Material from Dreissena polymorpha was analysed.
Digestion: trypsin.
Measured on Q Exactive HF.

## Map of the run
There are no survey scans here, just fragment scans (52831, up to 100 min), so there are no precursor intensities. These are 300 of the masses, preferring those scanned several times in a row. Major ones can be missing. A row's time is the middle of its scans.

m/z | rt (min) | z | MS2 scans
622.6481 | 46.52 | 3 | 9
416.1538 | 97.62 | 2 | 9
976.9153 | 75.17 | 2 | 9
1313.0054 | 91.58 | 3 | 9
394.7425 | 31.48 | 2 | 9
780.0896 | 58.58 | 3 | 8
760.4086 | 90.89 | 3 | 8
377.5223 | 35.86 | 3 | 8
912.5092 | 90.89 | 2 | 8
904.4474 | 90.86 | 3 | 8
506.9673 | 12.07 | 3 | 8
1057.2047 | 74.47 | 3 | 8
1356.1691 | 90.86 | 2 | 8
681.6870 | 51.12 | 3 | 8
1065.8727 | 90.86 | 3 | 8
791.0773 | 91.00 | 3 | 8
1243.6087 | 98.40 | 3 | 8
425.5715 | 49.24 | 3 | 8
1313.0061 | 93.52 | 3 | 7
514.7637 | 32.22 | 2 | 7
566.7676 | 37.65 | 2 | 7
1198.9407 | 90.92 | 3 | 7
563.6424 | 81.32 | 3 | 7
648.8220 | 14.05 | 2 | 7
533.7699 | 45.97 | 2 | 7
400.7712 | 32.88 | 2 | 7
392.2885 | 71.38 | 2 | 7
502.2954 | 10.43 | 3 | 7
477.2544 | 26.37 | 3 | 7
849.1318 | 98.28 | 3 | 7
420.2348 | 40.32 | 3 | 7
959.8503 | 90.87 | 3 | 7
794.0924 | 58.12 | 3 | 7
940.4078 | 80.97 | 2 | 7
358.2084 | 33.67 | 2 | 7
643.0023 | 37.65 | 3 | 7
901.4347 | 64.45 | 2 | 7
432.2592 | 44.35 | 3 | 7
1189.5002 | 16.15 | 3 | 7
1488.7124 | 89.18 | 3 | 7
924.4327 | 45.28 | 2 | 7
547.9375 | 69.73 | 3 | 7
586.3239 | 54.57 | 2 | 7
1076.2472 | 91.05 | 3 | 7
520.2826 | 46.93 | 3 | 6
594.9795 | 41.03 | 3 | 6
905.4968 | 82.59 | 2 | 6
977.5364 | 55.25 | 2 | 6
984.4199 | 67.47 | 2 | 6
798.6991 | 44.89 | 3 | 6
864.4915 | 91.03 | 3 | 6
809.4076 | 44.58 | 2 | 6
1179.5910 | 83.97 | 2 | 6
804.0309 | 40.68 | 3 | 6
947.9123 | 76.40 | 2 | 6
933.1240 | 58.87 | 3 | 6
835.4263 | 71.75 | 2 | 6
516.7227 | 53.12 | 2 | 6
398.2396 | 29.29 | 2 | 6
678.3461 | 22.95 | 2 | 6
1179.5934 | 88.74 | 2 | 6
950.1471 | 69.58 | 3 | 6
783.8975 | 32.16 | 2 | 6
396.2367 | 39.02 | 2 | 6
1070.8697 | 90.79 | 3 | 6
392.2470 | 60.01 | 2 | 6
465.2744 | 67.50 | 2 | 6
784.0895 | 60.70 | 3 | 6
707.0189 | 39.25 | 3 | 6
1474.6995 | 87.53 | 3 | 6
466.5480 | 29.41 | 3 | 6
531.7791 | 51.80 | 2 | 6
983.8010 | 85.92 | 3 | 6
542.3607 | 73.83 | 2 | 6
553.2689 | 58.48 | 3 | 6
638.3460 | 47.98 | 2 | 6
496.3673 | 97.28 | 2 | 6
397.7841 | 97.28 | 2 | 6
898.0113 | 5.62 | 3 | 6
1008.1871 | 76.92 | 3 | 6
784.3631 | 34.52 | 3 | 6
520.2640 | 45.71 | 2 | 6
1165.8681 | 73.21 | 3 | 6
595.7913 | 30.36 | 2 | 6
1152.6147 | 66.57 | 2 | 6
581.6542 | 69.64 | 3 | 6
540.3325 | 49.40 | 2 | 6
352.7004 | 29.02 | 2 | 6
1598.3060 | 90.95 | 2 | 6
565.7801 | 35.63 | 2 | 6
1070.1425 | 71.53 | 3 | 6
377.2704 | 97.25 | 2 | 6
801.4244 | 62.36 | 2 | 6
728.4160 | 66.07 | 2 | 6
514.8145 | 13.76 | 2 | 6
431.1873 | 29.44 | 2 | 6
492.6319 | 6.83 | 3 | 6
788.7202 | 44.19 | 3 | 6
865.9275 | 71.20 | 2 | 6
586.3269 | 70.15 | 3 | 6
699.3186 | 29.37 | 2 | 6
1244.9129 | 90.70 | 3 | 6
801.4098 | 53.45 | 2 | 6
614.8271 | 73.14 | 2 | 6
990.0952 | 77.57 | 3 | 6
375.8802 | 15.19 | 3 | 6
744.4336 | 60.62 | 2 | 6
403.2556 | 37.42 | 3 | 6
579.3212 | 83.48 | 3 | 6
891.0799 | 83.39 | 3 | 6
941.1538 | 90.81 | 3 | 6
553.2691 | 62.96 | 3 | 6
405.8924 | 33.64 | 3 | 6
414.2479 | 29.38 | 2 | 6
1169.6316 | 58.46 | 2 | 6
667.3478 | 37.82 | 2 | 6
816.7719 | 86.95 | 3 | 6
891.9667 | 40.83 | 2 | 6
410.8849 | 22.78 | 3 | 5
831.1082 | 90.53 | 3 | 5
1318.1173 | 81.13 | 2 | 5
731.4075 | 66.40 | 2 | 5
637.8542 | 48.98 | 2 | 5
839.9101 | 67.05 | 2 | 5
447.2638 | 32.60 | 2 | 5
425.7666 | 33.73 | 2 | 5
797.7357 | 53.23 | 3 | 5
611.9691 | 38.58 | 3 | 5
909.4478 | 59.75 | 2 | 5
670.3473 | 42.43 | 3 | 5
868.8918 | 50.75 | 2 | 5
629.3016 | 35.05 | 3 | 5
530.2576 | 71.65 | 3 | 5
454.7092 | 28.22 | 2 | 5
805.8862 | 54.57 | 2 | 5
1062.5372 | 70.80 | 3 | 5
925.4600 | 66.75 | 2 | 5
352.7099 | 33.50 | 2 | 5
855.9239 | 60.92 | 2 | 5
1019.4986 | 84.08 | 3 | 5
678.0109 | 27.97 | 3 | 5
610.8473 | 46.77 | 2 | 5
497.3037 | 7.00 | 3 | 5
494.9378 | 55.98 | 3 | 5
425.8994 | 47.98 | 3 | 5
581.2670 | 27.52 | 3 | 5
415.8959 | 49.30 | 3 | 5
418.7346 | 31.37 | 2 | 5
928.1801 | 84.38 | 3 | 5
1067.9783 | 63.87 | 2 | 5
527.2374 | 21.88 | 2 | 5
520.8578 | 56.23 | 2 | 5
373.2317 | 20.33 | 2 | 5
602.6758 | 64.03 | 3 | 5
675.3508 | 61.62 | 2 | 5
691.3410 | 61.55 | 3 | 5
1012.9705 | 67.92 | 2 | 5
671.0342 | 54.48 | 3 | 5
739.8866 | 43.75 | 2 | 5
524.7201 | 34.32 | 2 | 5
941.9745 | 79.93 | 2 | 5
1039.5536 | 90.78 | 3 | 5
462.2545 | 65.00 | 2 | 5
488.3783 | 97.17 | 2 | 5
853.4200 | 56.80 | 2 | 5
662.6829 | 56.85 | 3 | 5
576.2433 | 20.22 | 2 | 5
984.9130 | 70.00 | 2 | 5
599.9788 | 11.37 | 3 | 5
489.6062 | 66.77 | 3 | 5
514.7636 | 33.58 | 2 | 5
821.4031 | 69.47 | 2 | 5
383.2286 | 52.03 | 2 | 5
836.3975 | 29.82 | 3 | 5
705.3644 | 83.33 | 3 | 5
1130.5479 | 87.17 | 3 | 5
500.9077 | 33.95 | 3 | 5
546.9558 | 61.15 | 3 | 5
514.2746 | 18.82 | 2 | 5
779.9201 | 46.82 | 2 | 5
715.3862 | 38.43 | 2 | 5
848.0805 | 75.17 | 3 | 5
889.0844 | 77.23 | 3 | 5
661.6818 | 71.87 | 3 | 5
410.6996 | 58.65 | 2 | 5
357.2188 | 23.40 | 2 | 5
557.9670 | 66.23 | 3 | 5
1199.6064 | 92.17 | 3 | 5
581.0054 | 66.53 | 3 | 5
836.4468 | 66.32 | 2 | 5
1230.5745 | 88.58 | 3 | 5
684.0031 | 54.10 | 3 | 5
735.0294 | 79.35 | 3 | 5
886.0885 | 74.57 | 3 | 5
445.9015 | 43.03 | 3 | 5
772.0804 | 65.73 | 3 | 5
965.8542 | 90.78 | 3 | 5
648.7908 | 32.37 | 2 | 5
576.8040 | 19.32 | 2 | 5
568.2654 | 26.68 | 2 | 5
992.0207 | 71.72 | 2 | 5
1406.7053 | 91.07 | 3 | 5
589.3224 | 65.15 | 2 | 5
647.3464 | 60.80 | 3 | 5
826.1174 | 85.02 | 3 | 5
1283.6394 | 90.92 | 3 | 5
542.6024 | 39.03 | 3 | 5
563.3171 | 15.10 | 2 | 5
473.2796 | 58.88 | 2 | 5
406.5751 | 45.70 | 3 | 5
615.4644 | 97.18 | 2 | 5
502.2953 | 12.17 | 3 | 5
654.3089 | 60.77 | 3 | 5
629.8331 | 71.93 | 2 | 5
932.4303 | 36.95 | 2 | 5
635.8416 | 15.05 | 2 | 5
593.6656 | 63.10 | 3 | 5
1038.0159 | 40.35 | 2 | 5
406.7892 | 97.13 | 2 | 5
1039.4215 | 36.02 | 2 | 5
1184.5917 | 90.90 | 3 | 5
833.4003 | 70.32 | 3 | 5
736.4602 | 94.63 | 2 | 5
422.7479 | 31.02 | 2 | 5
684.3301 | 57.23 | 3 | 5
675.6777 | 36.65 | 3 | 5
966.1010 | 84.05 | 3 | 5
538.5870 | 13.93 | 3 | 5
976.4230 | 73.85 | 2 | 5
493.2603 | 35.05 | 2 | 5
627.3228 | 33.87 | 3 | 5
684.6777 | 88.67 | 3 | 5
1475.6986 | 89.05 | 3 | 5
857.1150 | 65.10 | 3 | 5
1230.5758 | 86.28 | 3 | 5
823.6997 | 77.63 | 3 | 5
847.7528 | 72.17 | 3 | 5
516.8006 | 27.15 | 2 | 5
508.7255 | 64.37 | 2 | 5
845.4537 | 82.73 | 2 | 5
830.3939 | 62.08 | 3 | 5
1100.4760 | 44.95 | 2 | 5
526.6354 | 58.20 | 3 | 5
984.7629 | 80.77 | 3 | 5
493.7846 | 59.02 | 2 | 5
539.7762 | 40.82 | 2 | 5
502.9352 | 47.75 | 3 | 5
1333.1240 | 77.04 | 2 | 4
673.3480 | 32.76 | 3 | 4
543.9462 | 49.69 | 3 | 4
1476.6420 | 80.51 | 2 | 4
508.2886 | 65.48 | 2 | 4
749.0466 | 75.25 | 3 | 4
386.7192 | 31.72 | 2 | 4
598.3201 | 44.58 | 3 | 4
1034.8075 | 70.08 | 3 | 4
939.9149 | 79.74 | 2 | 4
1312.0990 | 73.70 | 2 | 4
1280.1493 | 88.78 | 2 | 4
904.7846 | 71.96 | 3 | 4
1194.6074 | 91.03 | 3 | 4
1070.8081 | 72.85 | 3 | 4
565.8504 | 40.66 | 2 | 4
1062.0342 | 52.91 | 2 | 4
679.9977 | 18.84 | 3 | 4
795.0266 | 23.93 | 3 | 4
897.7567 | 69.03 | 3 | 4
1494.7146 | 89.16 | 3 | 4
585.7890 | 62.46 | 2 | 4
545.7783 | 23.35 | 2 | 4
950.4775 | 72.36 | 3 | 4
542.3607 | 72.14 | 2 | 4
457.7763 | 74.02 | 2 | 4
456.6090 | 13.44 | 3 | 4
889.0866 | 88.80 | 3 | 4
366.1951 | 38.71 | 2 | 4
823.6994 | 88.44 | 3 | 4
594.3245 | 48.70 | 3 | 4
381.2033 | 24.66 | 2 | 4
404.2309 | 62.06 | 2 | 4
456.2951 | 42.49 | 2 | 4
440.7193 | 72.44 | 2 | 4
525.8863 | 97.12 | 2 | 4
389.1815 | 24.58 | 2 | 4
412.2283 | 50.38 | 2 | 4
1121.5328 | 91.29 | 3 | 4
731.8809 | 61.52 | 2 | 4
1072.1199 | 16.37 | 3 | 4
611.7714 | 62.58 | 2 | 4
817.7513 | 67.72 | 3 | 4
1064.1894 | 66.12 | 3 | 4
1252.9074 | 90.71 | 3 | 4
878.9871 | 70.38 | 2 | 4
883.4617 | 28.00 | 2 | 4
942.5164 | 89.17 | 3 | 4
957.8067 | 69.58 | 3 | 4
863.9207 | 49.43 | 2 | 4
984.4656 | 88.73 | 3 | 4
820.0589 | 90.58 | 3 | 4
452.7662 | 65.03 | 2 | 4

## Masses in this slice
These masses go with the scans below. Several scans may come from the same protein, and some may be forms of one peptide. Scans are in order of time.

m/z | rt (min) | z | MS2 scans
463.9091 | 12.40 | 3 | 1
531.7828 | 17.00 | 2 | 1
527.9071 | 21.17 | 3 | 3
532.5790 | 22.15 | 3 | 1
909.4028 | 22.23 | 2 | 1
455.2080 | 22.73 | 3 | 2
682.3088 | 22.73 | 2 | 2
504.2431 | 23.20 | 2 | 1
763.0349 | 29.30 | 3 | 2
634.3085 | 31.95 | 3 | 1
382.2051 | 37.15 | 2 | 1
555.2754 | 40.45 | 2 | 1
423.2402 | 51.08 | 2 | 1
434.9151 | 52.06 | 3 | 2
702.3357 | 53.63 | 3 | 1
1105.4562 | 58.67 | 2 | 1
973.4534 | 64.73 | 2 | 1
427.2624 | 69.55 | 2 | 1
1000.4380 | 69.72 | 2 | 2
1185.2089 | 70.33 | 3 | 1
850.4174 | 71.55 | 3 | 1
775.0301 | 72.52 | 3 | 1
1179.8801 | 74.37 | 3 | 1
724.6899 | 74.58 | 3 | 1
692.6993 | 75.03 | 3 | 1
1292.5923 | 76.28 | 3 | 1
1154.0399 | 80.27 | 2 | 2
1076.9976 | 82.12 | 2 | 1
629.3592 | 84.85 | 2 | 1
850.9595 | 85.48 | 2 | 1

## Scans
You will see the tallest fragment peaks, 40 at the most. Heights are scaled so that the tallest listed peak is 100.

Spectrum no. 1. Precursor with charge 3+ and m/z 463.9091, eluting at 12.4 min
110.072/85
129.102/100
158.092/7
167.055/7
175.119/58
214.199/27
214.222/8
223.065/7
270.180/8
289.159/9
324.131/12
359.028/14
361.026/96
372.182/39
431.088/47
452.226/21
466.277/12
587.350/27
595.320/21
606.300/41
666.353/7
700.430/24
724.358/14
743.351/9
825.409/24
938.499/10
Peak assignments:
- y(1)+, 175.12
- y(3)+, 466.28
- y(4)+, 595.32
- y(5)+, 724.36
- y(6)+, 825.41
- y(7)+, 938.50
- b(4)+, 452.23
- b(6)+, 666.35
- y(1)-NH3+, 158.09
- y(4)-H2O++, 289.16
- int GEH, 324.13
- immonium H, 110.07
Interpretation: KGEHLTEEYKR, probability 99%
Source protein: glutathione transferase (DPMN_001257, A0A9D4MLD5)

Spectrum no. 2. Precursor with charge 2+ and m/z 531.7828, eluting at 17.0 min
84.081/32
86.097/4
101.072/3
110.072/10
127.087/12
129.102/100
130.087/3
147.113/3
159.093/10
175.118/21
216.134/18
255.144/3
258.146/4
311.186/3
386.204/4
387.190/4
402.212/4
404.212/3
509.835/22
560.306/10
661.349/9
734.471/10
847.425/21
Peak assignments:
- y(1)+, 147.11
- y(3)+, 404.21
- y(5)+, 560.31
- y(6)+, 661.35
- y(7)+, 847.43
- b(2)+, 216.13
- b(3)+, 402.21
- y(1)-H2O+, 129.10
- y(1)-NH3+, 130.09
- y(2)-H2O+, 258.15
- y(3)-H2O+, 386.20
- y(3)-NH3+, 387.19
- immonium K-NH3, 84.08
- immonium Q, 101.07
- immonium W, 159.09
Interpretation: SKWTGVQEK, probability 95%
Source protein: ADP-ribosylation factor-like protein 6-interacting protein 1 (DPMN_037026, A0A9D4MCL1)

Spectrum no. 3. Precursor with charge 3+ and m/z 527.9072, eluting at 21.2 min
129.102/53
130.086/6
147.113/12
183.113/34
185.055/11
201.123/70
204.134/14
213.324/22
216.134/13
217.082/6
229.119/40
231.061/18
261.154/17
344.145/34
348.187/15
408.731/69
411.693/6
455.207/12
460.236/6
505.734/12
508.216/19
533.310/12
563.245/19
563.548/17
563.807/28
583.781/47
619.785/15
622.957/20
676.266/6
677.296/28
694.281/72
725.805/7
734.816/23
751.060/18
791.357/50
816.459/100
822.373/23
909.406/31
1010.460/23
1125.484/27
Peak assignments:
- y(1)+, 147.11
- y(2)+, 204.13
- y(3)+, 261.15
- y(4)+, 348.19
- y(5)+, 508.22
- y(7)+, 694.28
- y(8)+, 822.37
- y(8)++, 411.69
- y(9)+, 909.41
- y(9)++, 455.21
- y(10)+, 1010.46
- y(10)++, 505.73
- y(11)+, 1125.48
- y(11)++, 563.25
- y(12)++, 619.79
- y(13)++, 677.30
- y(14)++, 734.82
- b(2)+, 229.12
- b(3)+, 344.15
- y(1)-H2O+, 129.10
- y(1)-NH3+, 130.09
- y(7)-H2O+, 676.27
- y(14)-H2O++, 725.81
- a(2)+, 201.12
- parent++, 791.36
- int SK, 216.13
- int DT, 217.08
- int DD, 231.06
Interpretation: LDDLDTSKGEC[Carbamidomethyl]SGGK, probability 99%
Source protein: Superoxide dismutase copper/zinc binding domain-containing protein (DPMN_117744, A0A9D4JL19)

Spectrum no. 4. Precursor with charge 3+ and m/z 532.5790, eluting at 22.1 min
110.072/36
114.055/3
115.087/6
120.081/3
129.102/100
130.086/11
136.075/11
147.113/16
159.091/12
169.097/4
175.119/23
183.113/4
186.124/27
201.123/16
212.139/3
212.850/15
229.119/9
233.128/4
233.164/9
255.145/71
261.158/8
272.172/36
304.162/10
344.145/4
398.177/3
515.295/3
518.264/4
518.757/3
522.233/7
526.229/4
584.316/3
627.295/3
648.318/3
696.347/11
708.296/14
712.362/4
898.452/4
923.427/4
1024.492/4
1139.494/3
Against scan 3, the neutral mass is about 14.02 Da heavier. Shared peaks include scan 3's b(2)+, b(3)+, y(1)+ and y(3)+. Moved by the same mass: that scan's y(5)+ to 522.23, y(7)+ to 708.30, y(9)+ to 923.43, y(10)+ to 1024.49, y(11)+ to 1139.49.
Peak assignments:
- y(1)+, 147.11
- y(3)+, 261.16
- y(5)+, 522.23
- y(7)+, 708.30
- y(9)+, 923.43
- y(10)+, 1024.49
- y(11)+, 1139.49
- b(2)+, 229.12
- b(3)+, 344.15
- y(1)-H2O+, 129.10
- y(1)-NH3+, 130.09
- y(2)-H2O+, 186.12
- a(2)+, 201.12
Interpretation: LDDLDTSKGEC[Propionamide]SGGK, probability 75%
Source protein: Superoxide dismutase copper/zinc binding domain-containing protein (DPMN_117744, A0A9D4JL19), if the peptide is right

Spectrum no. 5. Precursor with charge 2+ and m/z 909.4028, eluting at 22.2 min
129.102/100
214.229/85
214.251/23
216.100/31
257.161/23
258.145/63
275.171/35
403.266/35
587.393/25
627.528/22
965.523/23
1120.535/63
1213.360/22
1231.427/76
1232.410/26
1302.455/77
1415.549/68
Peak assignments:
- y(2)+, 275.17
- y(3)+, 403.27
- y(5)+, 587.39
- y(10)+, 1120.54
- b(2)+, 216.10
- b(11)+, 1231.43
- b(12)+, 1302.46
- b(13)+, 1415.55
- y(1)-H2O+, 129.10
- y(2)-H2O+, 257.16
- y(2)-NH3+, 258.15
Interpretation: SQEDTHGDDMDALKQK, probability 90%
Source protein: Superoxide dismutase copper/zinc binding domain-containing protein (DPMN_117744, A0A9D4JL19)

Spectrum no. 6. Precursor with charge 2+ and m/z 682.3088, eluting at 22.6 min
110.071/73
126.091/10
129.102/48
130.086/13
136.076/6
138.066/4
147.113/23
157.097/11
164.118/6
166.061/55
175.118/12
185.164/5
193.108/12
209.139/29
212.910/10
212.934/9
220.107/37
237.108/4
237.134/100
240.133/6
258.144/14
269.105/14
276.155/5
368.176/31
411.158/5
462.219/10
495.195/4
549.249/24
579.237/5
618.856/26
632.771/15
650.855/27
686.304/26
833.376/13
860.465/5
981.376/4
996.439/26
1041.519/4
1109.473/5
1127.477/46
Peak assignments:
- y(1)+, 147.11
- y(2)+, 276.16
- y(4)+, 462.22
- y(5)+, 549.25
- y(6)+, 686.30
- y(7)+, 833.38
- y(8)+, 996.44
- y(9)+, 1127.48
- y(10)++, 632.77
- b(2)+, 237.13
- b(3)+, 368.18
- y(1)-H2O+, 129.10
- y(1)-NH3+, 130.09
- y(2)-H2O+, 258.14
- y(9)-H2O+, 1109.47
- a(2)+, 209.14
- int HM, 269.11
- int HSGE, 411.16
- int HMYF, 579.24
- immonium H, 110.07
- immonium Y, 136.08
Interpretation: VHMYFHSGEEK, probability 99%
Source protein: Superoxide dismutase copper/zinc binding domain-containing protein (DPMN_117744, A0A9D4JL19)

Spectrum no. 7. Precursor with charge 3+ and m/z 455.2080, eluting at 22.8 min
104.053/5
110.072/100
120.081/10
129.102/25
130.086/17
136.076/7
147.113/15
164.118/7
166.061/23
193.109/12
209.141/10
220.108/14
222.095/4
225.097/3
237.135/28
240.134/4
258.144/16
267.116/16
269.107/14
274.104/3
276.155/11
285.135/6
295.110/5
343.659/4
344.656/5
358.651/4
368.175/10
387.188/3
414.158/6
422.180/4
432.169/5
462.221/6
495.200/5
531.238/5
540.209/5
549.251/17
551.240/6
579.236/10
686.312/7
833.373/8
The same neutral mass as scan 6, at another charge and at about the same time. The peaks in common include scan 6's b(2)+, b(3)+, y(1)+, y(2)+, y(4)+, y(5)+, y(6)+ and y(7)+.
Peak assignments:
- y(1)+, 147.11
- y(2)+, 276.16
- y(4)+, 462.22
- y(5)+, 549.25
- y(6)+, 686.31
- y(6)++, 343.66
- y(7)+, 833.37
- b(2)+, 237.14
- b(3)+, 368.18
- b(4)+, 531.24
- y(1)-H2O+, 129.10
- y(1)-NH3+, 130.09
- y(2)-H2O+, 258.14
- y(3)-H2O+, 387.19
- a(2)+, 209.14
- int HS, 225.10
- int MY-CO, 267.12
- int HM, 269.11
- int SGE, 274.10
- int FH, 285.14
- int MY, 295.11
- int HMY, 432.17
- int HMYF, 579.24
- immonium M, 104.05
- immonium H, 110.07
- immonium F, 120.08
- immonium Y, 136.08
Interpretation: VHMYFHSGEEK, probability 99%
Source protein: Superoxide dismutase copper/zinc binding domain-containing protein (DPMN_117744, A0A9D4JL19)

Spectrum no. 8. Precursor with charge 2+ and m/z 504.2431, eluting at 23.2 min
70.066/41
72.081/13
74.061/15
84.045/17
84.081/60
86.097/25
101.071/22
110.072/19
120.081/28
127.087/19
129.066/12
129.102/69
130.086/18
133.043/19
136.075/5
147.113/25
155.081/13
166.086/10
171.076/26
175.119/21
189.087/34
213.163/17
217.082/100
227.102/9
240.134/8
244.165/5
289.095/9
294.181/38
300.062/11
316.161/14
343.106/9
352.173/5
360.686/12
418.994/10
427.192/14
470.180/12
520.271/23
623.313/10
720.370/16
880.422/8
Peak assignments:
- y(1)+, 166.09
- y(2)+, 294.18
- y(5)+, 623.31
- y(6)+, 720.37
- y(6)++, 360.69
- b(2)+, 217.08
- y(6)-NH3++, 352.17
- a(1)+, 74.06
- a(2)+, 189.09
- int PSNQ, 427.19
- immonium P, 70.07
- immonium Q-NH3, 84.05
- immonium K-NH3, 84.08
- immonium Q, 101.07
- immonium F, 120.08
Interpretation: TDAPSNQKF, probability 99%
Source protein: a variant or close relative of Integrin beta (DPMN_036861, A0A9D4MDC5)

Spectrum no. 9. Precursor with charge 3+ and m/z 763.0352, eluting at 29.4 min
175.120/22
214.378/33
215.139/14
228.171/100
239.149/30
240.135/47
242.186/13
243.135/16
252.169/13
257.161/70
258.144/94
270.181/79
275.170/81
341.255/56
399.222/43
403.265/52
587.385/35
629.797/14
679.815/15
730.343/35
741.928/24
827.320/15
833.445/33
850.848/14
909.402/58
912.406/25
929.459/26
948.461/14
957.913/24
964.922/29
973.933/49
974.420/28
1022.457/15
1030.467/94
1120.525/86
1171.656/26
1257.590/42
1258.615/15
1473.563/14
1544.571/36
Relative to scan 5, this peptide measures about 469.29 Da heavier. Recurring here: that scan's y(2)+, y(3)+, y(5)+ and y(10)+.
Peak assignments:
- y(2)+, 275.17
- y(3)+, 403.27
- y(5)+, 587.39
- y(7)+, 833.45
- y(10)+, 1120.53
- y(11)+, 1257.59
- y(12)++, 679.82
- y(16)++, 909.40
- y(17)++, 973.93
- y(18)++, 1030.47
- b(2)+, 228.17
- b(3)+, 341.26
- b(8)+, 929.46
- b(15)++, 850.85
- y(2)-H2O+, 257.16
- y(2)-NH3+, 258.14
- y(17)-H2O++, 964.92
- int LE-CO, 215.14
- int KL, 242.19
- int LE, 243.14
Interpretation: VKLESQEDTHGDDMDALKQK, probability 99%
Source protein: Superoxide dismutase copper/zinc binding domain-containing protein (DPMN_117744, A0A9D4JL19)

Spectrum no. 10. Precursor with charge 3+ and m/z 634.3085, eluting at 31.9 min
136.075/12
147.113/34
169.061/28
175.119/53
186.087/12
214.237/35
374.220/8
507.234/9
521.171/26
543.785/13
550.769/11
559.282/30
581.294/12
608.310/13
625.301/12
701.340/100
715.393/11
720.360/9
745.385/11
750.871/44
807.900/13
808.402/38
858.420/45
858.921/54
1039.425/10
Peak assignments:
- y(1)+, 175.12
- y(3)+, 374.22
- y(6)+, 745.39
- y(10)++, 543.79
- y(11)++, 608.31
- y(13)++, 701.34
- y(14)++, 750.87
- y(15)++, 807.90
- y(16)++, 858.42
- b(2)+, 186.09
- b(2)-NH3+, 169.06
- y(16)++ isotope, 858.92
Interpretation: GQTNVGEEGRGALEEAQR, probability 99%
Source protein: Vps53 N-terminal domain-containing protein (DPMN_011904, A0A9D4S2W5)

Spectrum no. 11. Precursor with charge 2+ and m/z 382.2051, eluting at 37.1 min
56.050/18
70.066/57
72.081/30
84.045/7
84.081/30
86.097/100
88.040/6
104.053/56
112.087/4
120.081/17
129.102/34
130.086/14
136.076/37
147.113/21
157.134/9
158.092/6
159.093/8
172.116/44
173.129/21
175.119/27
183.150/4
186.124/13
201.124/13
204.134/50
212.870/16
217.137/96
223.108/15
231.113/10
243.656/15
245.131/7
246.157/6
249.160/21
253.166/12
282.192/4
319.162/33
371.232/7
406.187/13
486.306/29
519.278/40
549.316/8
Peak assignments:
- y(1)+, 147.11
- y(2)+, 204.13
- y(3)+, 319.16
- y(5)+, 519.28
- b(2)+, 245.13
- y(1)-H2O+, 129.10
- y(1)-NH3+, 130.09
- y(2)-H2O+, 186.12
- a(2)+, 217.14
- int IS-CO, 173.13
- int IS, 201.12
- immonium K-NH3, 84.08
- immonium L/I, 86.10
- immonium D, 88.04
- immonium M, 104.05
Interpretation: MISIDGK, probability 95%
Source protein: Ras-related protein Rab-2A (DPMN_170240, A0A9D4ICP7)

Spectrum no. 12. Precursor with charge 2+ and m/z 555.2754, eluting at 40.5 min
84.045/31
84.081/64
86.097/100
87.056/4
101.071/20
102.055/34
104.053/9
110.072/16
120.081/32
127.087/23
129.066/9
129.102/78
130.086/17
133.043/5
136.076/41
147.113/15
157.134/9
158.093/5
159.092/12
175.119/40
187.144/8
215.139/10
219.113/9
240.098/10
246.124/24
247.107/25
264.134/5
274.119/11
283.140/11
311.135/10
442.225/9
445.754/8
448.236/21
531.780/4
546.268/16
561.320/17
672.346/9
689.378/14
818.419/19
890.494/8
Peak assignments:
- y(1)+, 175.12
- y(3)+, 448.24
- y(4)+, 561.32
- y(5)+, 689.38
- y(6)+, 818.42
- y(1)-NH3+, 158.09
- y(5)-NH3+, 672.35
- b(2)-H2O+, 274.12
- a(1)+, 101.07
- a(2)+, 264.13
- parent-H2O++, 546.27
- immonium E-H2O, 84.05
- immonium L/I, 86.10
- immonium E, 102.06
- immonium C(cam), 133.04
- immonium Y, 136.08
Interpretation: QYEQIC[Carbamidomethyl]IR, probability 99%
Source protein: ADP-ribosylation factor-like protein 6-interacting protein 1 (DPMN_037026, A0A9D4MCL1)

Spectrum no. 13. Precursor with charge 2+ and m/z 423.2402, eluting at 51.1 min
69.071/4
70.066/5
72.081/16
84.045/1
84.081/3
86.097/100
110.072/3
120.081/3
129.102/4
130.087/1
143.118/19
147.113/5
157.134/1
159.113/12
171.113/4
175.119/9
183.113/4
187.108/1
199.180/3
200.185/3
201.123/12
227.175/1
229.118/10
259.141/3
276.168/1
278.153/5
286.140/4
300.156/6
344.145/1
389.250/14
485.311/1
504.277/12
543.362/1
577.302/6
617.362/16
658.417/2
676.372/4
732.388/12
Peak assignments:
- y(1)+, 175.12
- y(2)+, 276.17
- y(3)+, 389.25
- y(4)+, 504.28
- y(5)+, 617.36
- y(6)+, 732.39
- b(2)+, 229.12
- y(2)-NH3+, 259.14
- a(2)+, 201.12
- int DID, 344.15
- immonium L/I, 86.10
Interpretation: IDIDLTR, probability 99%
Source protein: Acyl-CoA dehydrogenase (DPMN_187919, A0A9D4DPW6)

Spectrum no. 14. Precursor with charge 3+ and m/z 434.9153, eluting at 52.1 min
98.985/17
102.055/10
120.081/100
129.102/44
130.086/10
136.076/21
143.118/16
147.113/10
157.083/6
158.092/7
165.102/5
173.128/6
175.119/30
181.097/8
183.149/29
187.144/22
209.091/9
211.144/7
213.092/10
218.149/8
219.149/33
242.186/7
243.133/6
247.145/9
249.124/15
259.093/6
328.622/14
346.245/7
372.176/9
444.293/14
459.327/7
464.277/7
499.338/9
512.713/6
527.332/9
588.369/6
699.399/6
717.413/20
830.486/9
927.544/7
Peak assignments:
- y(1)+, 147.11
- y(2)+, 218.15
- y(3)+, 346.25
- y(4)+, 459.33
- y(5)+, 588.37
- y(6)+, 717.41
- y(7)+, 830.49
- y(8)+, 927.54
- y(8)++, 464.28
- b(2)+, 247.15
- y(1)-H2O+, 129.10
- y(1)-NH3+, 130.09
- y(6)-H2O+, 699.40
- a(2)+, 219.15
- int PI-CO, 183.15
- int PI, 211.14
- int LK, 242.19
- int IE, 243.13
- int EE, 259.09
- int IEE, 372.18
- immonium E, 102.06
- immonium F, 120.08
Interpretation: VFEPIEELKAK, probability 99%
Source protein: Acyl-CoA dehydrogenase (DPMN_187919, A0A9D4DPW6)

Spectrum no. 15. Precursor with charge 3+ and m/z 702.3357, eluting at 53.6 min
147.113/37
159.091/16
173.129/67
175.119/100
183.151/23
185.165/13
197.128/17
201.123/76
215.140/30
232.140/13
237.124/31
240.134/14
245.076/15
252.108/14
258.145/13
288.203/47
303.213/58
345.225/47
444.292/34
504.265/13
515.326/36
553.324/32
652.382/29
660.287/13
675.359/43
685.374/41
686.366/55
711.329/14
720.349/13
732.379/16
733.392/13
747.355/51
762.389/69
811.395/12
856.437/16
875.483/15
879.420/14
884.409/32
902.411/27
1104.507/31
Peak assignments:
- y(1)+, 147.11
- y(4)+, 504.27
- y(6)+, 747.36
- y(9)+, 1104.51
- b(7)+, 902.41
- b(7)-H2O+, 884.41
Interpretation: YC[Carbamidomethyl]QHVTLVDEINEEEVK, probability 90%
Source protein: Integrin beta (DPMN_036861, A0A9D4MDC5)

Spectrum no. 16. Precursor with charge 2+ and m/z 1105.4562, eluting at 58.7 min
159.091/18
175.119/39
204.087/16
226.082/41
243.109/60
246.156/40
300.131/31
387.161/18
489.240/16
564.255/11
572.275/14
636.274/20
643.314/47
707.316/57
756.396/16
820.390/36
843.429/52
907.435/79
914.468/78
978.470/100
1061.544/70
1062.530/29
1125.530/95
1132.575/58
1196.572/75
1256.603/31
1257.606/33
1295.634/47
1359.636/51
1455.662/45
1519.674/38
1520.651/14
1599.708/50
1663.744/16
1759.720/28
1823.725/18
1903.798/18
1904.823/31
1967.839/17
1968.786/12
Peak assignments:
- y(1)+, 175.12
- y(2)+, 246.16
- y(4)+, 489.24
- y(5)+, 636.27
- y(6)+, 707.32
- y(7)+, 820.39
- y(8)+, 907.44
- y(9)+, 978.47
- y(10)+, 1125.53
- y(11)+, 1196.57
- y(12)+, 1359.64
- y(13)+, 1519.67
- y(15)+, 1663.74
- y(16)+, 1823.73
- y(18)+, 1967.84
- b(2)+, 243.11
- b(3)+, 300.13
- b(4)+, 387.16
- y(5)-CH4SO+, 572.28
- y(6)-CH4SO+, 643.31
- y(7)-CH4SO+, 756.40
- y(8)-CH4SO+, 843.43
- y(9)-CH4SO+, 914.47
- y(11)-CH4SO+, 1132.58
- y(12)-CH4SO+, 1295.63
- y(13)-CH4SO+, 1455.66
- y(18)-CH4SO+, 1903.80
- b(2)-NH3+, 226.08
Interpretation: NQGSC[Carbamidomethyl]GSC[Carbamidomethyl]YAFASLAM[Oxidation]NEAR, probability 99%
Source protein: Dipeptidyl peptidase 1 (DPMN_120443, A0A9D4JS42)

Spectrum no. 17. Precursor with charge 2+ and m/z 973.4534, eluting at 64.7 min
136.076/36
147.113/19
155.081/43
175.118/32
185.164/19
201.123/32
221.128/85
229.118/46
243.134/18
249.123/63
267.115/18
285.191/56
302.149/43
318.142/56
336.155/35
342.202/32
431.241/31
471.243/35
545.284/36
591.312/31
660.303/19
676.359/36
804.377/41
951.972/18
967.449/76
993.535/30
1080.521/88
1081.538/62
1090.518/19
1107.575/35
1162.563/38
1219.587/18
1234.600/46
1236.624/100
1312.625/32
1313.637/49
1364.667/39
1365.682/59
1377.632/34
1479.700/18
Peak assignments:
- y(1)+, 147.11
- y(3)+, 431.24
- y(4)+, 545.28
- y(6)+, 804.38
- y(7)+, 967.45
- y(8)+, 1080.52
- y(10)+, 1236.62
- y(11)+, 1365.68
- y(12)+, 1479.70
- b(2)+, 249.12
- b(3)+, 336.16
- y(9)-NH3+, 1162.56
- y(10)-NH3+, 1219.59
- b(3)-H2O+, 318.14
- a(2)+, 221.13
- immonium Y, 136.08
Interpretation: TFSMNEGVIYC[Carbamidomethyl]VNHFK, probability 99%
Source protein: LIM zinc-binding domain-containing protein (DPMN_012012, A0A9D4N4R2)

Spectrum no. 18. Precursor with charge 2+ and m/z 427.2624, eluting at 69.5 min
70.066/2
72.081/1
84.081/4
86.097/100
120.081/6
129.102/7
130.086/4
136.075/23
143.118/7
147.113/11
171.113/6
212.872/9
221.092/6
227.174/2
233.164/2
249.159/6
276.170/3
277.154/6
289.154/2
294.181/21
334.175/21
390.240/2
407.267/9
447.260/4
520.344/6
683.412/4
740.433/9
Peak assignments:
- y(1)+, 147.11
- y(3)+, 407.27
- y(4)+, 520.34
- y(5)+, 683.41
- b(2)+, 171.11
- b(3)+, 334.18
- b(4)+, 447.26
- y(1)-H2O+, 129.10
- y(1)-NH3+, 130.09
- y(3)-NH3+, 390.24
- a(2)+, 143.12
- int YI-CO, 249.16
- int YI, 277.15
- immonium V, 72.08
- immonium K-NH3, 84.08
- immonium L/I, 86.10
- immonium F, 120.08
- immonium Y, 136.08
Interpretation: AVYIFLK, probability 85%
Source protein: glutathione transferase (DPMN_001257, A0A9D4MLD5)

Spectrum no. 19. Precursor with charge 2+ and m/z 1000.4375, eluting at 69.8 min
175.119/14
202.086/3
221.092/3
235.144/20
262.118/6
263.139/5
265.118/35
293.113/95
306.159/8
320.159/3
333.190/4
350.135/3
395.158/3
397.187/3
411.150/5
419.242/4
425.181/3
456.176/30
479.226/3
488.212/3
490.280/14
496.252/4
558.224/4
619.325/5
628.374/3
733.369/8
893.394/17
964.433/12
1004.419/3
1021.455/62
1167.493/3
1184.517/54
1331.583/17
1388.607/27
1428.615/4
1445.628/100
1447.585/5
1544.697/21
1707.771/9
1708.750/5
Peak assignments:
- y(1)+, 175.12
- y(2)+, 306.16
- y(3)+, 419.24
- y(4)+, 490.28
- y(5)+, 619.33
- y(6)+, 733.37
- y(7)+, 893.39
- y(8)+, 964.43
- y(9)+, 1021.46
- y(10)+, 1184.52
- y(11)+, 1331.58
- y(12)+, 1388.61
- y(13)+, 1445.63
- y(14)+, 1544.70
- y(15)+, 1707.77
- b(2)+, 293.11
- b(3)+, 456.18
- y(9)-NH3+, 1004.42
- y(10)-NH3+, 1167.49
- a(2)+, 265.12
- int YG, 221.09
- int YV-CO, 235.14
- int GGF, 262.12
- int YV, 263.14
- int YVG, 320.16
- int GGFY, 425.18
Interpretation: YEYVGGFYGAC[Carbamidomethyl]NEALMR, probability 99%
Source protein: Dipeptidyl peptidase 1 (DPMN_120443, A0A9D4JS42)

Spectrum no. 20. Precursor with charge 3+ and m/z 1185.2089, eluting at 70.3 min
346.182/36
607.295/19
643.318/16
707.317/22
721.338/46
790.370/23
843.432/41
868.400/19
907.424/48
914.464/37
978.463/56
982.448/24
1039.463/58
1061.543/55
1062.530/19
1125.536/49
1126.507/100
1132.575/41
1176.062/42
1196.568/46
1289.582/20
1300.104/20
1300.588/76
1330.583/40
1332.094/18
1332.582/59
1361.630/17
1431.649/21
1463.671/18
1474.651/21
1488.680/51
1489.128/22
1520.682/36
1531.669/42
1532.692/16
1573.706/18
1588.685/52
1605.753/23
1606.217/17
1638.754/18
Peak assignments:
- y(6)+, 707.32
- y(8)+, 907.42
- y(9)+, 978.46
- y(10)+, 1125.54
- y(11)+, 1196.57
- y(24)++, 1332.58
- y(26)++, 1463.67
- y(27)++, 1520.68
- y(29)++, 1605.75
- b(7)+, 790.37
- b(28)++, 1532.69
- y(6)-CH4SO+, 643.32
- y(8)-CH4SO+, 843.43
- y(9)-CH4SO+, 914.46
- y(10)-CH4SO+, 1061.54
- y(11)-CH4SO+, 1132.58
- y(14)-H2O+, 1588.69
- y(24)-CH4SO++, 1300.59
- y(26)-CH4SO++, 1431.65
- y(27)-CH4SO++, 1488.68
Interpretation: NVEGLNYVSPIRN[Deamidated]QGSC[Carbamidomethyl]GSC[Carbamidomethyl]YAFASLAM[Oxidation]NEAR via the M+1 peak, probability 65%; NVEGLNYVSPIRNQ[Deamidated]GSC[Carbamidomethyl]GSC[Carbamidomethyl]YAFASLAM[Oxidation]NEAR via the M+1 peak, probability 15%; NVEGLNYVSPIRNQGSC[Carbamidomethyl]GSC[Carbamidomethyl]YAFASLAM[Oxidation]NEAR via the M+2 peak, probability 10%
Source protein: Dipeptidyl peptidase 1 (DPMN_120443, A0A9D4JS42)

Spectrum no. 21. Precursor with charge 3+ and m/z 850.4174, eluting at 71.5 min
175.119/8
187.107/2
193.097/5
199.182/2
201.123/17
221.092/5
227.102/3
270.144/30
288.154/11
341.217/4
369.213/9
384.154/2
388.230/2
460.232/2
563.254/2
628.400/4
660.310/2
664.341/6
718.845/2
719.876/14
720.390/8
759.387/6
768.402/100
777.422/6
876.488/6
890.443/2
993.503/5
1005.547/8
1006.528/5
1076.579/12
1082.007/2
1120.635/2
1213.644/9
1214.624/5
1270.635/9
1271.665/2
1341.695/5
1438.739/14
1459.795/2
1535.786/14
Peak assignments:
- y(1)+, 175.12
- y(3)+, 388.23
- y(5)+, 664.34
- y(6)+, 777.42
- y(7)+, 876.49
- y(8)+, 1005.55
- y(9)+, 1076.58
- y(10)+, 1213.64
- y(11)+, 1270.64
- y(12)+, 1341.70
- y(13)+, 1438.74
- y(13)++, 719.88
- y(14)+, 1535.79
- y(14)++, 768.40
- y(16)++, 890.44
- y(19)++, 1082.01
- b(2)+, 201.12
- b(3)+, 288.15
- y(14)-H2O++, 759.39
- b(3)-H2O+, 270.14
- b(4)-H2O+, 369.21
- int SV, 187.11
- int YG-CO, 193.10
- int YG, 221.09
- int YGY, 384.15
- int PPAGH, 460.23
- int PAGHAE, 563.25
Interpretation: SLSVYGYEDPPAGHAEVLFENVR, probability 99%
Source protein: Acyl-CoA dehydrogenase (DPMN_187919, A0A9D4DPW6)

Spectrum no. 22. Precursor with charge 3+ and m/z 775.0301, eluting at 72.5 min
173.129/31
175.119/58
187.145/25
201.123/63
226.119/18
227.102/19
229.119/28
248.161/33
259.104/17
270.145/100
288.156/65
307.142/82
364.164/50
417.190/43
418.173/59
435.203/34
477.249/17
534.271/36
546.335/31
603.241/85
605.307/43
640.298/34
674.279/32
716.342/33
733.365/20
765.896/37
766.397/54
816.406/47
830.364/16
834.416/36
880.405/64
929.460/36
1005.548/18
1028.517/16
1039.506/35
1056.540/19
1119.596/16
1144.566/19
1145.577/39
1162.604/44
Peak assignments:
- y(2)+, 307.14
- y(3)+, 435.20
- y(4)+, 534.27
- y(5)+, 605.31
- y(6)+, 733.37
- y(7)+, 880.41
- y(3)-H2O+, 417.19
- y(3)-NH3+, 418.17
- y(6)-NH3+, 716.34
- y(7)-CH4SO+, 816.41
- b(3)-H2O+, 226.12
- b(7)-NH3+, 640.30
- int SGN, 259.10
- int PEGGFD, 603.24
Interpretation: VSGNLDAPEGGFDAIM[Oxidation]QAVQC[Carbamidomethyl]K, probability 90%
Source protein: Integrin beta (DPMN_036861, A0A9D4MDC5)

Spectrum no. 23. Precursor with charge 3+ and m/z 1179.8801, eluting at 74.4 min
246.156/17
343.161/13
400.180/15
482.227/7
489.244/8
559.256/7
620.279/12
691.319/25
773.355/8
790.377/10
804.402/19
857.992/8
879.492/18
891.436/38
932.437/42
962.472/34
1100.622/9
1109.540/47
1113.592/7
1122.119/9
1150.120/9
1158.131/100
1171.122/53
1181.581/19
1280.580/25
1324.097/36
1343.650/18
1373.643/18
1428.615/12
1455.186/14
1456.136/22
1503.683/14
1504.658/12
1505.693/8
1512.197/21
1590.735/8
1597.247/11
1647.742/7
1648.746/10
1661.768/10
Peak assignments:
- y(2)+, 246.16
- y(4)+, 489.24
- y(5)+, 620.28
- y(6)+, 691.32
- y(7)+, 804.40
- y(8)+, 891.44
- y(9)+, 962.47
- y(10)+, 1109.54
- y(12)+, 1343.65
- y(13)+, 1503.68
- y(14)+, 1590.74
- y(15)+, 1647.74
- y(23)++, 1280.58
- y(24)++, 1324.10
- y(25)++, 1373.64
- y(26)++, 1455.19
- y(27)++, 1512.20
- y(29)++, 1597.25
- y(30)++, 1661.77
- b(3)+, 343.16
- b(4)+, 400.18
- b(7)+, 790.38
- b(7)-NH3+, 773.36
- y(15)+ isotope, 1648.75
Interpretation: NVEGLNYVSPIRNQGSC[Carbamidomethyl]GSC[Carbamidomethyl]YAFASLAMNEAR via the M+2 peak, probability 99%
Source protein: Dipeptidyl peptidase 1 (DPMN_120443, A0A9D4JS42)

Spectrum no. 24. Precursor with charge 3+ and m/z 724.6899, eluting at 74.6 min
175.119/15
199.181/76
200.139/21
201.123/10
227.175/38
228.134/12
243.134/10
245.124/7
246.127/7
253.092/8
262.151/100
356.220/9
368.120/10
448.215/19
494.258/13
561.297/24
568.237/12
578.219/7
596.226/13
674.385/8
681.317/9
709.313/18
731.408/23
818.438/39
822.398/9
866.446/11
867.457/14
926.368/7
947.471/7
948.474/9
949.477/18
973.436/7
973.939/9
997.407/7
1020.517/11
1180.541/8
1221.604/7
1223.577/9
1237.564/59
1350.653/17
Peak assignments:
- y(1)+, 175.12
- y(2)+, 262.15
- y(4)+, 448.22
- y(5)+, 561.30
- y(6)+, 674.39
- y(7)+, 731.41
- y(8)+, 818.44
- y(9)+, 949.48
- y(10)+, 1020.52
- y(11)+, 1180.54
- y(12)+, 1237.56
- y(13)+, 1350.65
- y(18)++, 973.44
- b(2)+, 227.18
- b(3)+, 356.22
- b(7)+, 822.40
- b(11)+, 1223.58
- y(2)-NH3+, 245.12
- a(2)+, 199.18
- int LE, 243.13
- int DH, 253.09
- int DDH, 368.12
- y(18)++ isotope, 973.94
Interpretation: ILEVDDHIGC[Carbamidomethyl]AMSGLIADSR, probability 90%
Source protein: Proteasome subunit alpha type (DPMN_004024, A0A9D4RSL6)

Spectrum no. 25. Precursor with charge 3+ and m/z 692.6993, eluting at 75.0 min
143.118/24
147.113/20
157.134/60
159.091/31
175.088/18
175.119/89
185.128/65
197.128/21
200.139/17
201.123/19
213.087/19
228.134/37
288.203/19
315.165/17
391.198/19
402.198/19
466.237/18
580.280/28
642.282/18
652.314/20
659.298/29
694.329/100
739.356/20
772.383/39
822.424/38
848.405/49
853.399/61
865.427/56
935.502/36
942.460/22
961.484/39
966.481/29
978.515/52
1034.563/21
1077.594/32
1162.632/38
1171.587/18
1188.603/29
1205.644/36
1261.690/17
Peak assignments:
- y(1)+, 175.12
- y(3)+, 466.24
- y(4)+, 580.28
- y(5)+, 694.33
- y(6)+, 865.43
- y(7)+, 978.52
- y(8)+, 1077.59
- y(9)+, 1205.64
- b(2)+, 185.13
- b(7)+, 659.30
- b(8)+, 772.38
- y(6)-NH3+, 848.41
- y(7)-NH3+, 961.48
- y(9)-NH3+, 1188.60
- b(7)-NH3+, 642.28
- a(2)+, 157.13
- int NI-CO, 200.14
- int NI, 228.13
- int SNI, 315.17
- int SSNI, 402.20
Interpretation: LAADSSNIVQVIK[Carbamyl]NNYQR, probability 90%
Source protein: Integrin beta (DPMN_036861, A0A9D4MDC5)

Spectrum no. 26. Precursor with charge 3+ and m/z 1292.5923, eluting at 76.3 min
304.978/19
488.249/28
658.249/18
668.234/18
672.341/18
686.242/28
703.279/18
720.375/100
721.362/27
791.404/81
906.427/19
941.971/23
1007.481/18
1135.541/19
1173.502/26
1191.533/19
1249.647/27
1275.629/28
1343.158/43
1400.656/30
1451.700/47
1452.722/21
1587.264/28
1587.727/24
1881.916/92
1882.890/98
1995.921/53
Peak assignments:
- y(6)+, 720.38
- y(7)+, 791.40
- y(8)+, 906.43
- y(9)+, 1007.48
- y(13)+, 1451.70
- y(17)+, 1881.92
- y(18)+, 1995.92
- y(25)++, 1343.16
- y(26)++, 1400.66
- y(29)++, 1587.26
- b(6)+, 703.28
- b(6)-NH3+, 686.24
- b(10)-H2O+, 1173.50
- int NPLY, 488.25
Interpretation: WDTEGNPLYN[Deamidated]PATSSFVNPAFDNTTKTDAPSNQKF, probability 65%; WDTEGNPLYNPATSSFVNPAFDN[Deamidated]TTKTDAPSNQKF, probability 20%; WDTEGNPLYNPATSSFVN[Deamidated]PAFDNTTKTDAPSNQKF, probability 5%
Source protein: a variant or close relative of Integrin beta (DPMN_036861, A0A9D4MDC5)

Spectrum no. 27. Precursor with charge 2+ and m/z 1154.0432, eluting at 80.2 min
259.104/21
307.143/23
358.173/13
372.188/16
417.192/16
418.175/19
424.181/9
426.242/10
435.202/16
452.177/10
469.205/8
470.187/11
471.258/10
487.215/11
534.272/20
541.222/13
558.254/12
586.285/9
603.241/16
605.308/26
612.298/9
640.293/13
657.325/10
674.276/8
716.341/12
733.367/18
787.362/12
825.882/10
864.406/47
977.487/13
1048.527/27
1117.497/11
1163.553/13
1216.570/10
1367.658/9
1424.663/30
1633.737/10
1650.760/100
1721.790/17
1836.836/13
Against scan 22, this peptide measures about 16.00 Da lighter. Shared peaks include scan 22's y(2)+, y(3)+, y(4)+, y(5)+ and y(6)+. Shifted by that mass: that scan's y(7)+ to 864.41.
Peak assignments:
- y(2)+, 307.14
- y(3)+, 435.20
- y(4)+, 534.27
- y(5)+, 605.31
- y(6)+, 733.37
- y(7)+, 864.41
- y(8)+, 977.49
- y(9)+, 1048.53
- y(10)+, 1163.55
- y(12)+, 1367.66
- y(13)+, 1424.66
- y(15)+, 1650.76
- y(15)++, 825.88
- y(16)+, 1721.79
- y(17)+, 1836.84
- b(4)+, 358.17
- b(5)+, 471.26
- b(6)+, 586.29
- b(7)+, 657.33
- y(3)-H2O+, 417.19
- y(3)-NH3+, 418.18
- y(6)-NH3+, 716.34
- y(15)-NH3+, 1633.74
- b(7)-NH3+, 640.29
- int SGN, 259.10
- int SGNL, 372.19
- int PEGGFD, 603.24
Interpretation: VSGNLDAPEGGFDAIMQAVQC[Carbamidomethyl]K, probability 99%
Source protein: Integrin beta (DPMN_036861, A0A9D4MDC5)

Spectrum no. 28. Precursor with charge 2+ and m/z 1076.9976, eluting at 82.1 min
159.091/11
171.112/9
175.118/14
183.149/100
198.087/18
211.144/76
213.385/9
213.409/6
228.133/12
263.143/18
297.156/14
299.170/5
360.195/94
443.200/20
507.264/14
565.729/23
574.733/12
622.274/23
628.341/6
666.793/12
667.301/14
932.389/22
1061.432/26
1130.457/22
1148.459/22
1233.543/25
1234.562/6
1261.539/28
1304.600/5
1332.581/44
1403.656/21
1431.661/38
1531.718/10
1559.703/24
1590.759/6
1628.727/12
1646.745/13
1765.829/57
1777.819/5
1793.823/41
Peak assignments:
- y(2)+, 263.14
- y(3)+, 360.20
- y(4)+, 507.26
- b(4)+, 443.20
- b(8)+, 932.39
- b(9)+, 1061.43
- b(10)+, 1148.46
- b(10)++, 574.73
- b(11)+, 1261.54
- b(12)+, 1332.58
- b(12)++, 666.79
- b(13)+, 1431.66
- b(14)+, 1559.70
- b(15)+, 1646.75
- b(16)+, 1793.82
- b(10)-H2O+, 1130.46
- b(10)-H2O++, 565.73
- b(11)-H2O++, 622.27
- b(15)-H2O+, 1628.73
- a(13)+, 1403.66
- a(14)+, 1531.72
- int AV, 171.11
- int PI-CO, 183.15
- int PI, 211.14
- int VQ, 228.13
- int AVQ, 299.17
- b(12)++ isotope, 667.30
Interpretation: RGNDEC[Carbamidomethyl]SIESIAVQSFPIM, probability 90%
Source protein: Dipeptidyl peptidase 1 (DPMN_120443, A0A9D4JS42)

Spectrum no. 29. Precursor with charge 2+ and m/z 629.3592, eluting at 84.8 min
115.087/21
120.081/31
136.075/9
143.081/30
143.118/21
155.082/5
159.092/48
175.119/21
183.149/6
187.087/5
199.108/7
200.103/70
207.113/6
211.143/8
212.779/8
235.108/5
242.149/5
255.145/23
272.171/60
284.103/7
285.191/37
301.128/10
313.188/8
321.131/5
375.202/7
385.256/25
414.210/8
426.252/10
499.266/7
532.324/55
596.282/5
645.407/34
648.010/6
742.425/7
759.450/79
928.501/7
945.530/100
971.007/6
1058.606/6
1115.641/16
Peak assignments:
- y(1)+, 175.12
- y(2)+, 272.17
- y(3)+, 385.26
- y(4)+, 532.32
- y(5)+, 645.41
- y(6)+, 759.45
- y(7)+, 945.53
- y(8)+, 1058.61
- y(9)+, 1115.64
- b(2)+, 143.08
- b(3)+, 200.10
- b(4)+, 313.19
- b(5)+, 499.27
- y(2)-NH3+, 255.15
- y(6)-NH3+, 742.43
- y(7)-NH3+, 928.50
- b(6)-NH3+, 596.28
- a(2)+, 115.09
- a(4)+, 285.19
- int LP-CO, 183.15
- int LP, 211.14
- int AGL, 242.15
- int WN, 301.13
- int NLF, 375.20
- int LWN, 414.21
- immonium F, 120.08
- immonium W, 159.09
Interpretation: AAGLWNLFLPR, probability 99%
Source protein: Acyl-CoA dehydrogenase (DPMN_187919, A0A9D4DPW6)

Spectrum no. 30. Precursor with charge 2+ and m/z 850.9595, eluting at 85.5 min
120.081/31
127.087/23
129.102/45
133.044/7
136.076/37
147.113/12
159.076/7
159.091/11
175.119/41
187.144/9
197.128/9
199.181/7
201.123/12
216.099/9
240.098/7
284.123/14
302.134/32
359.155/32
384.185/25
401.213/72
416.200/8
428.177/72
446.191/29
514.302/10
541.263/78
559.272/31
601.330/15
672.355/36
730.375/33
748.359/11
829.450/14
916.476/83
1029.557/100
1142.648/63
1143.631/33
Peak assignments:
- y(1)+, 175.12
- y(3)+, 401.21
- y(4)+, 514.30
- y(5)+, 601.33
- y(6)+, 730.38
- y(7)+, 829.45
- y(8)+, 916.48
- y(9)+, 1029.56
- y(10)+, 1142.65
- b(3)+, 302.13
- b(4)+, 359.16
- b(5)+, 446.19
- b(6)+, 559.27
- b(7)+, 672.36
- y(3)-NH3+, 384.19
- b(3)-H2O+, 284.12
- b(5)-H2O+, 428.18
- b(6)-H2O+, 541.26
- int SA, 159.08
- int SL, 201.12
- int SAG, 216.10
Interpretation: [Acetyl]-TSAGSLIISVESLPER, probability 99%
Source protein: Acyl-CoA dehydrogenase (DPMN_187919, A0A9D4DPW6)

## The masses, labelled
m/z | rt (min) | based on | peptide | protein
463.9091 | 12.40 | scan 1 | KGEHLTEEYKR | glutathione transferase (A0A9D4MLD5)
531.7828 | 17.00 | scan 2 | SKWTGVQEK | ADP-ribosylation factor-like protein 6-interacting protein 1 (A0A9D4MCL1)
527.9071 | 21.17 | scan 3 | LDDLDTSKGEC[Carbamidomethyl]SGGK | Superoxide dismutase copper/zinc binding domain-containing protein (A0A9D4JL19)
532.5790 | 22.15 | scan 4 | LDDLDTSKGEC[Propionamide]SGGK (uncertain) | Superoxide dismutase copper/zinc binding domain-containing protein (A0A9D4JL19), if the peptide is right
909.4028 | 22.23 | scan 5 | SQEDTHGDDMDALKQK | Superoxide dismutase copper/zinc binding domain-containing protein (A0A9D4JL19)
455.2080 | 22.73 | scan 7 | VHMYFHSGEEK | Superoxide dismutase copper/zinc binding domain-containing protein (A0A9D4JL19)
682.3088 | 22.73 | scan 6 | VHMYFHSGEEK | Superoxide dismutase copper/zinc binding domain-containing protein (A0A9D4JL19)
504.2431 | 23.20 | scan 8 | TDAPSNQKF | a variant or close relative of Integrin beta (A0A9D4MDC5)
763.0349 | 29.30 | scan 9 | VKLESQEDTHGDDMDALKQK | Superoxide dismutase copper/zinc binding domain-containing protein (A0A9D4JL19)
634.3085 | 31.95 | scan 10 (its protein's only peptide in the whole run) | GQTNVGEEGRGALEEAQR | Vps53 N-terminal domain-containing protein (A0A9D4S2W5) (rests on one peptide)
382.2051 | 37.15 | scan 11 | MISIDGK | Ras-related protein Rab-2A (A0A9D4ICP7)
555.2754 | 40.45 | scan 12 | QYEQIC[Carbamidomethyl]IR | ADP-ribosylation factor-like protein 6-interacting protein 1 (A0A9D4MCL1)
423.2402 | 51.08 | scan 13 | IDIDLTR | Acyl-CoA dehydrogenase (A0A9D4DPW6)
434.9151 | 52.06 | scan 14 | VFEPIEELKAK | Acyl-CoA dehydrogenase (A0A9D4DPW6)
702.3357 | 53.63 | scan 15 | YC[Carbamidomethyl]QHVTLVDEINEEEVK | Integrin beta (A0A9D4MDC5)
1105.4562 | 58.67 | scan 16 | NQGSC[Carbamidomethyl]GSC[Carbamidomethyl]YAFASLAM[Oxidation]NEAR | Dipeptidyl peptidase 1 (A0A9D4JS42)
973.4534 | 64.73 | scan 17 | TFSMNEGVIYC[Carbamidomethyl]VNHFK | LIM zinc-binding domain-containing protein (A0A9D4N4R2)
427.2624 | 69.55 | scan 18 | AVYIFLK | glutathione transferase (A0A9D4MLD5)
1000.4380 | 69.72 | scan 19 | YEYVGGFYGAC[Carbamidomethyl]NEALMR | Dipeptidyl peptidase 1 (A0A9D4JS42)
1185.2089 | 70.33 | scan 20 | NVEGLNYVSPIRN[Deamidated]QGSC[Carbamidomethyl]GSC[Carbamidomethyl]YAFASLAM[Oxidation]NEAR via the M+1 peak (uncertain) | Dipeptidyl peptidase 1 (A0A9D4JS42)
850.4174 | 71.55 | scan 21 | SLSVYGYEDPPAGHAEVLFENVR | Acyl-CoA dehydrogenase (A0A9D4DPW6)
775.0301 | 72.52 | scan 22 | VSGNLDAPEGGFDAIM[Oxidation]QAVQC[Carbamidomethyl]K | Integrin beta (A0A9D4MDC5)
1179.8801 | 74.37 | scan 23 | NVEGLNYVSPIRNQGSC[Carbamidomethyl]GSC[Carbamidomethyl]YAFASLAMNEAR via the M+2 peak | Dipeptidyl peptidase 1 (A0A9D4JS42)
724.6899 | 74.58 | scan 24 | ILEVDDHIGC[Carbamidomethyl]AMSGLIADSR | Proteasome subunit alpha type (A0A9D4RSL6)
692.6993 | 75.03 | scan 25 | LAADSSNIVQVIK[Carbamyl]NNYQR | Integrin beta (A0A9D4MDC5)
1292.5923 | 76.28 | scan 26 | WDTEGNPLYN[Deamidated]PATSSFVNPAFDNTTKTDAPSNQKF (uncertain) | a variant or close relative of Integrin beta (A0A9D4MDC5)
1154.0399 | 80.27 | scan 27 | VSGNLDAPEGGFDAIMQAVQC[Carbamidomethyl]K | Integrin beta (A0A9D4MDC5)
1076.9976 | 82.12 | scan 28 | RGNDEC[Carbamidomethyl]SIESIAVQSFPIM | Dipeptidyl peptidase 1 (A0A9D4JS42)
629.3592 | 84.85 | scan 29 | AAGLWNLFLPR | Acyl-CoA dehydrogenase (A0A9D4DPW6)
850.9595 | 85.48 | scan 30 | [Acetyl]-TSAGSLIISVESLPER | Acyl-CoA dehydrogenase (A0A9D4DPW6)

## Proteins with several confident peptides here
- Scans 1 and 18: 2 peptides of glutathione transferase (DPMN_001257, A0A9D4MLD5). These scans cover residues 16-22 and 37-47 of its 233 residues.
- Scans 2 and 12: 2 peptides of ADP-ribosylation factor-like protein 6-interacting protein 1 (DPMN_037026, A0A9D4MCL1). These scans cover residues 103-119 of its 146 residues.
- Scans 3, 5, 6, 7 and 9: 4 peptides of Superoxide dismutase copper/zinc binding domain-containing protein (DPMN_117744, A0A9D4JL19). These scans cover residues 36-55 and 63-88 of its 268 residues. Scan 4 may belong here too.
- Scans 8, 15, 22, 25, 26 and 27: 5 peptides of Integrin beta (DPMN_036861, A0A9D4MDC5) or of its close relatives.
- Scans 13, 14, 21, 29 and 30: 5 peptides of Acyl-CoA dehydrogenase (DPMN_187919, A0A9D4DPW6). These scans cover residues 2-17, 52-62, 65-75, 226-248 and 320-326 of its 416 residues.
- Scans 16, 19, 20, 23 and 28: 4 peptides of Dipeptidyl peptidase 1 (DPMN_120443, A0A9D4JS42). These scans cover residues 241-272, 347-363 and 448-466 of its 466 residues.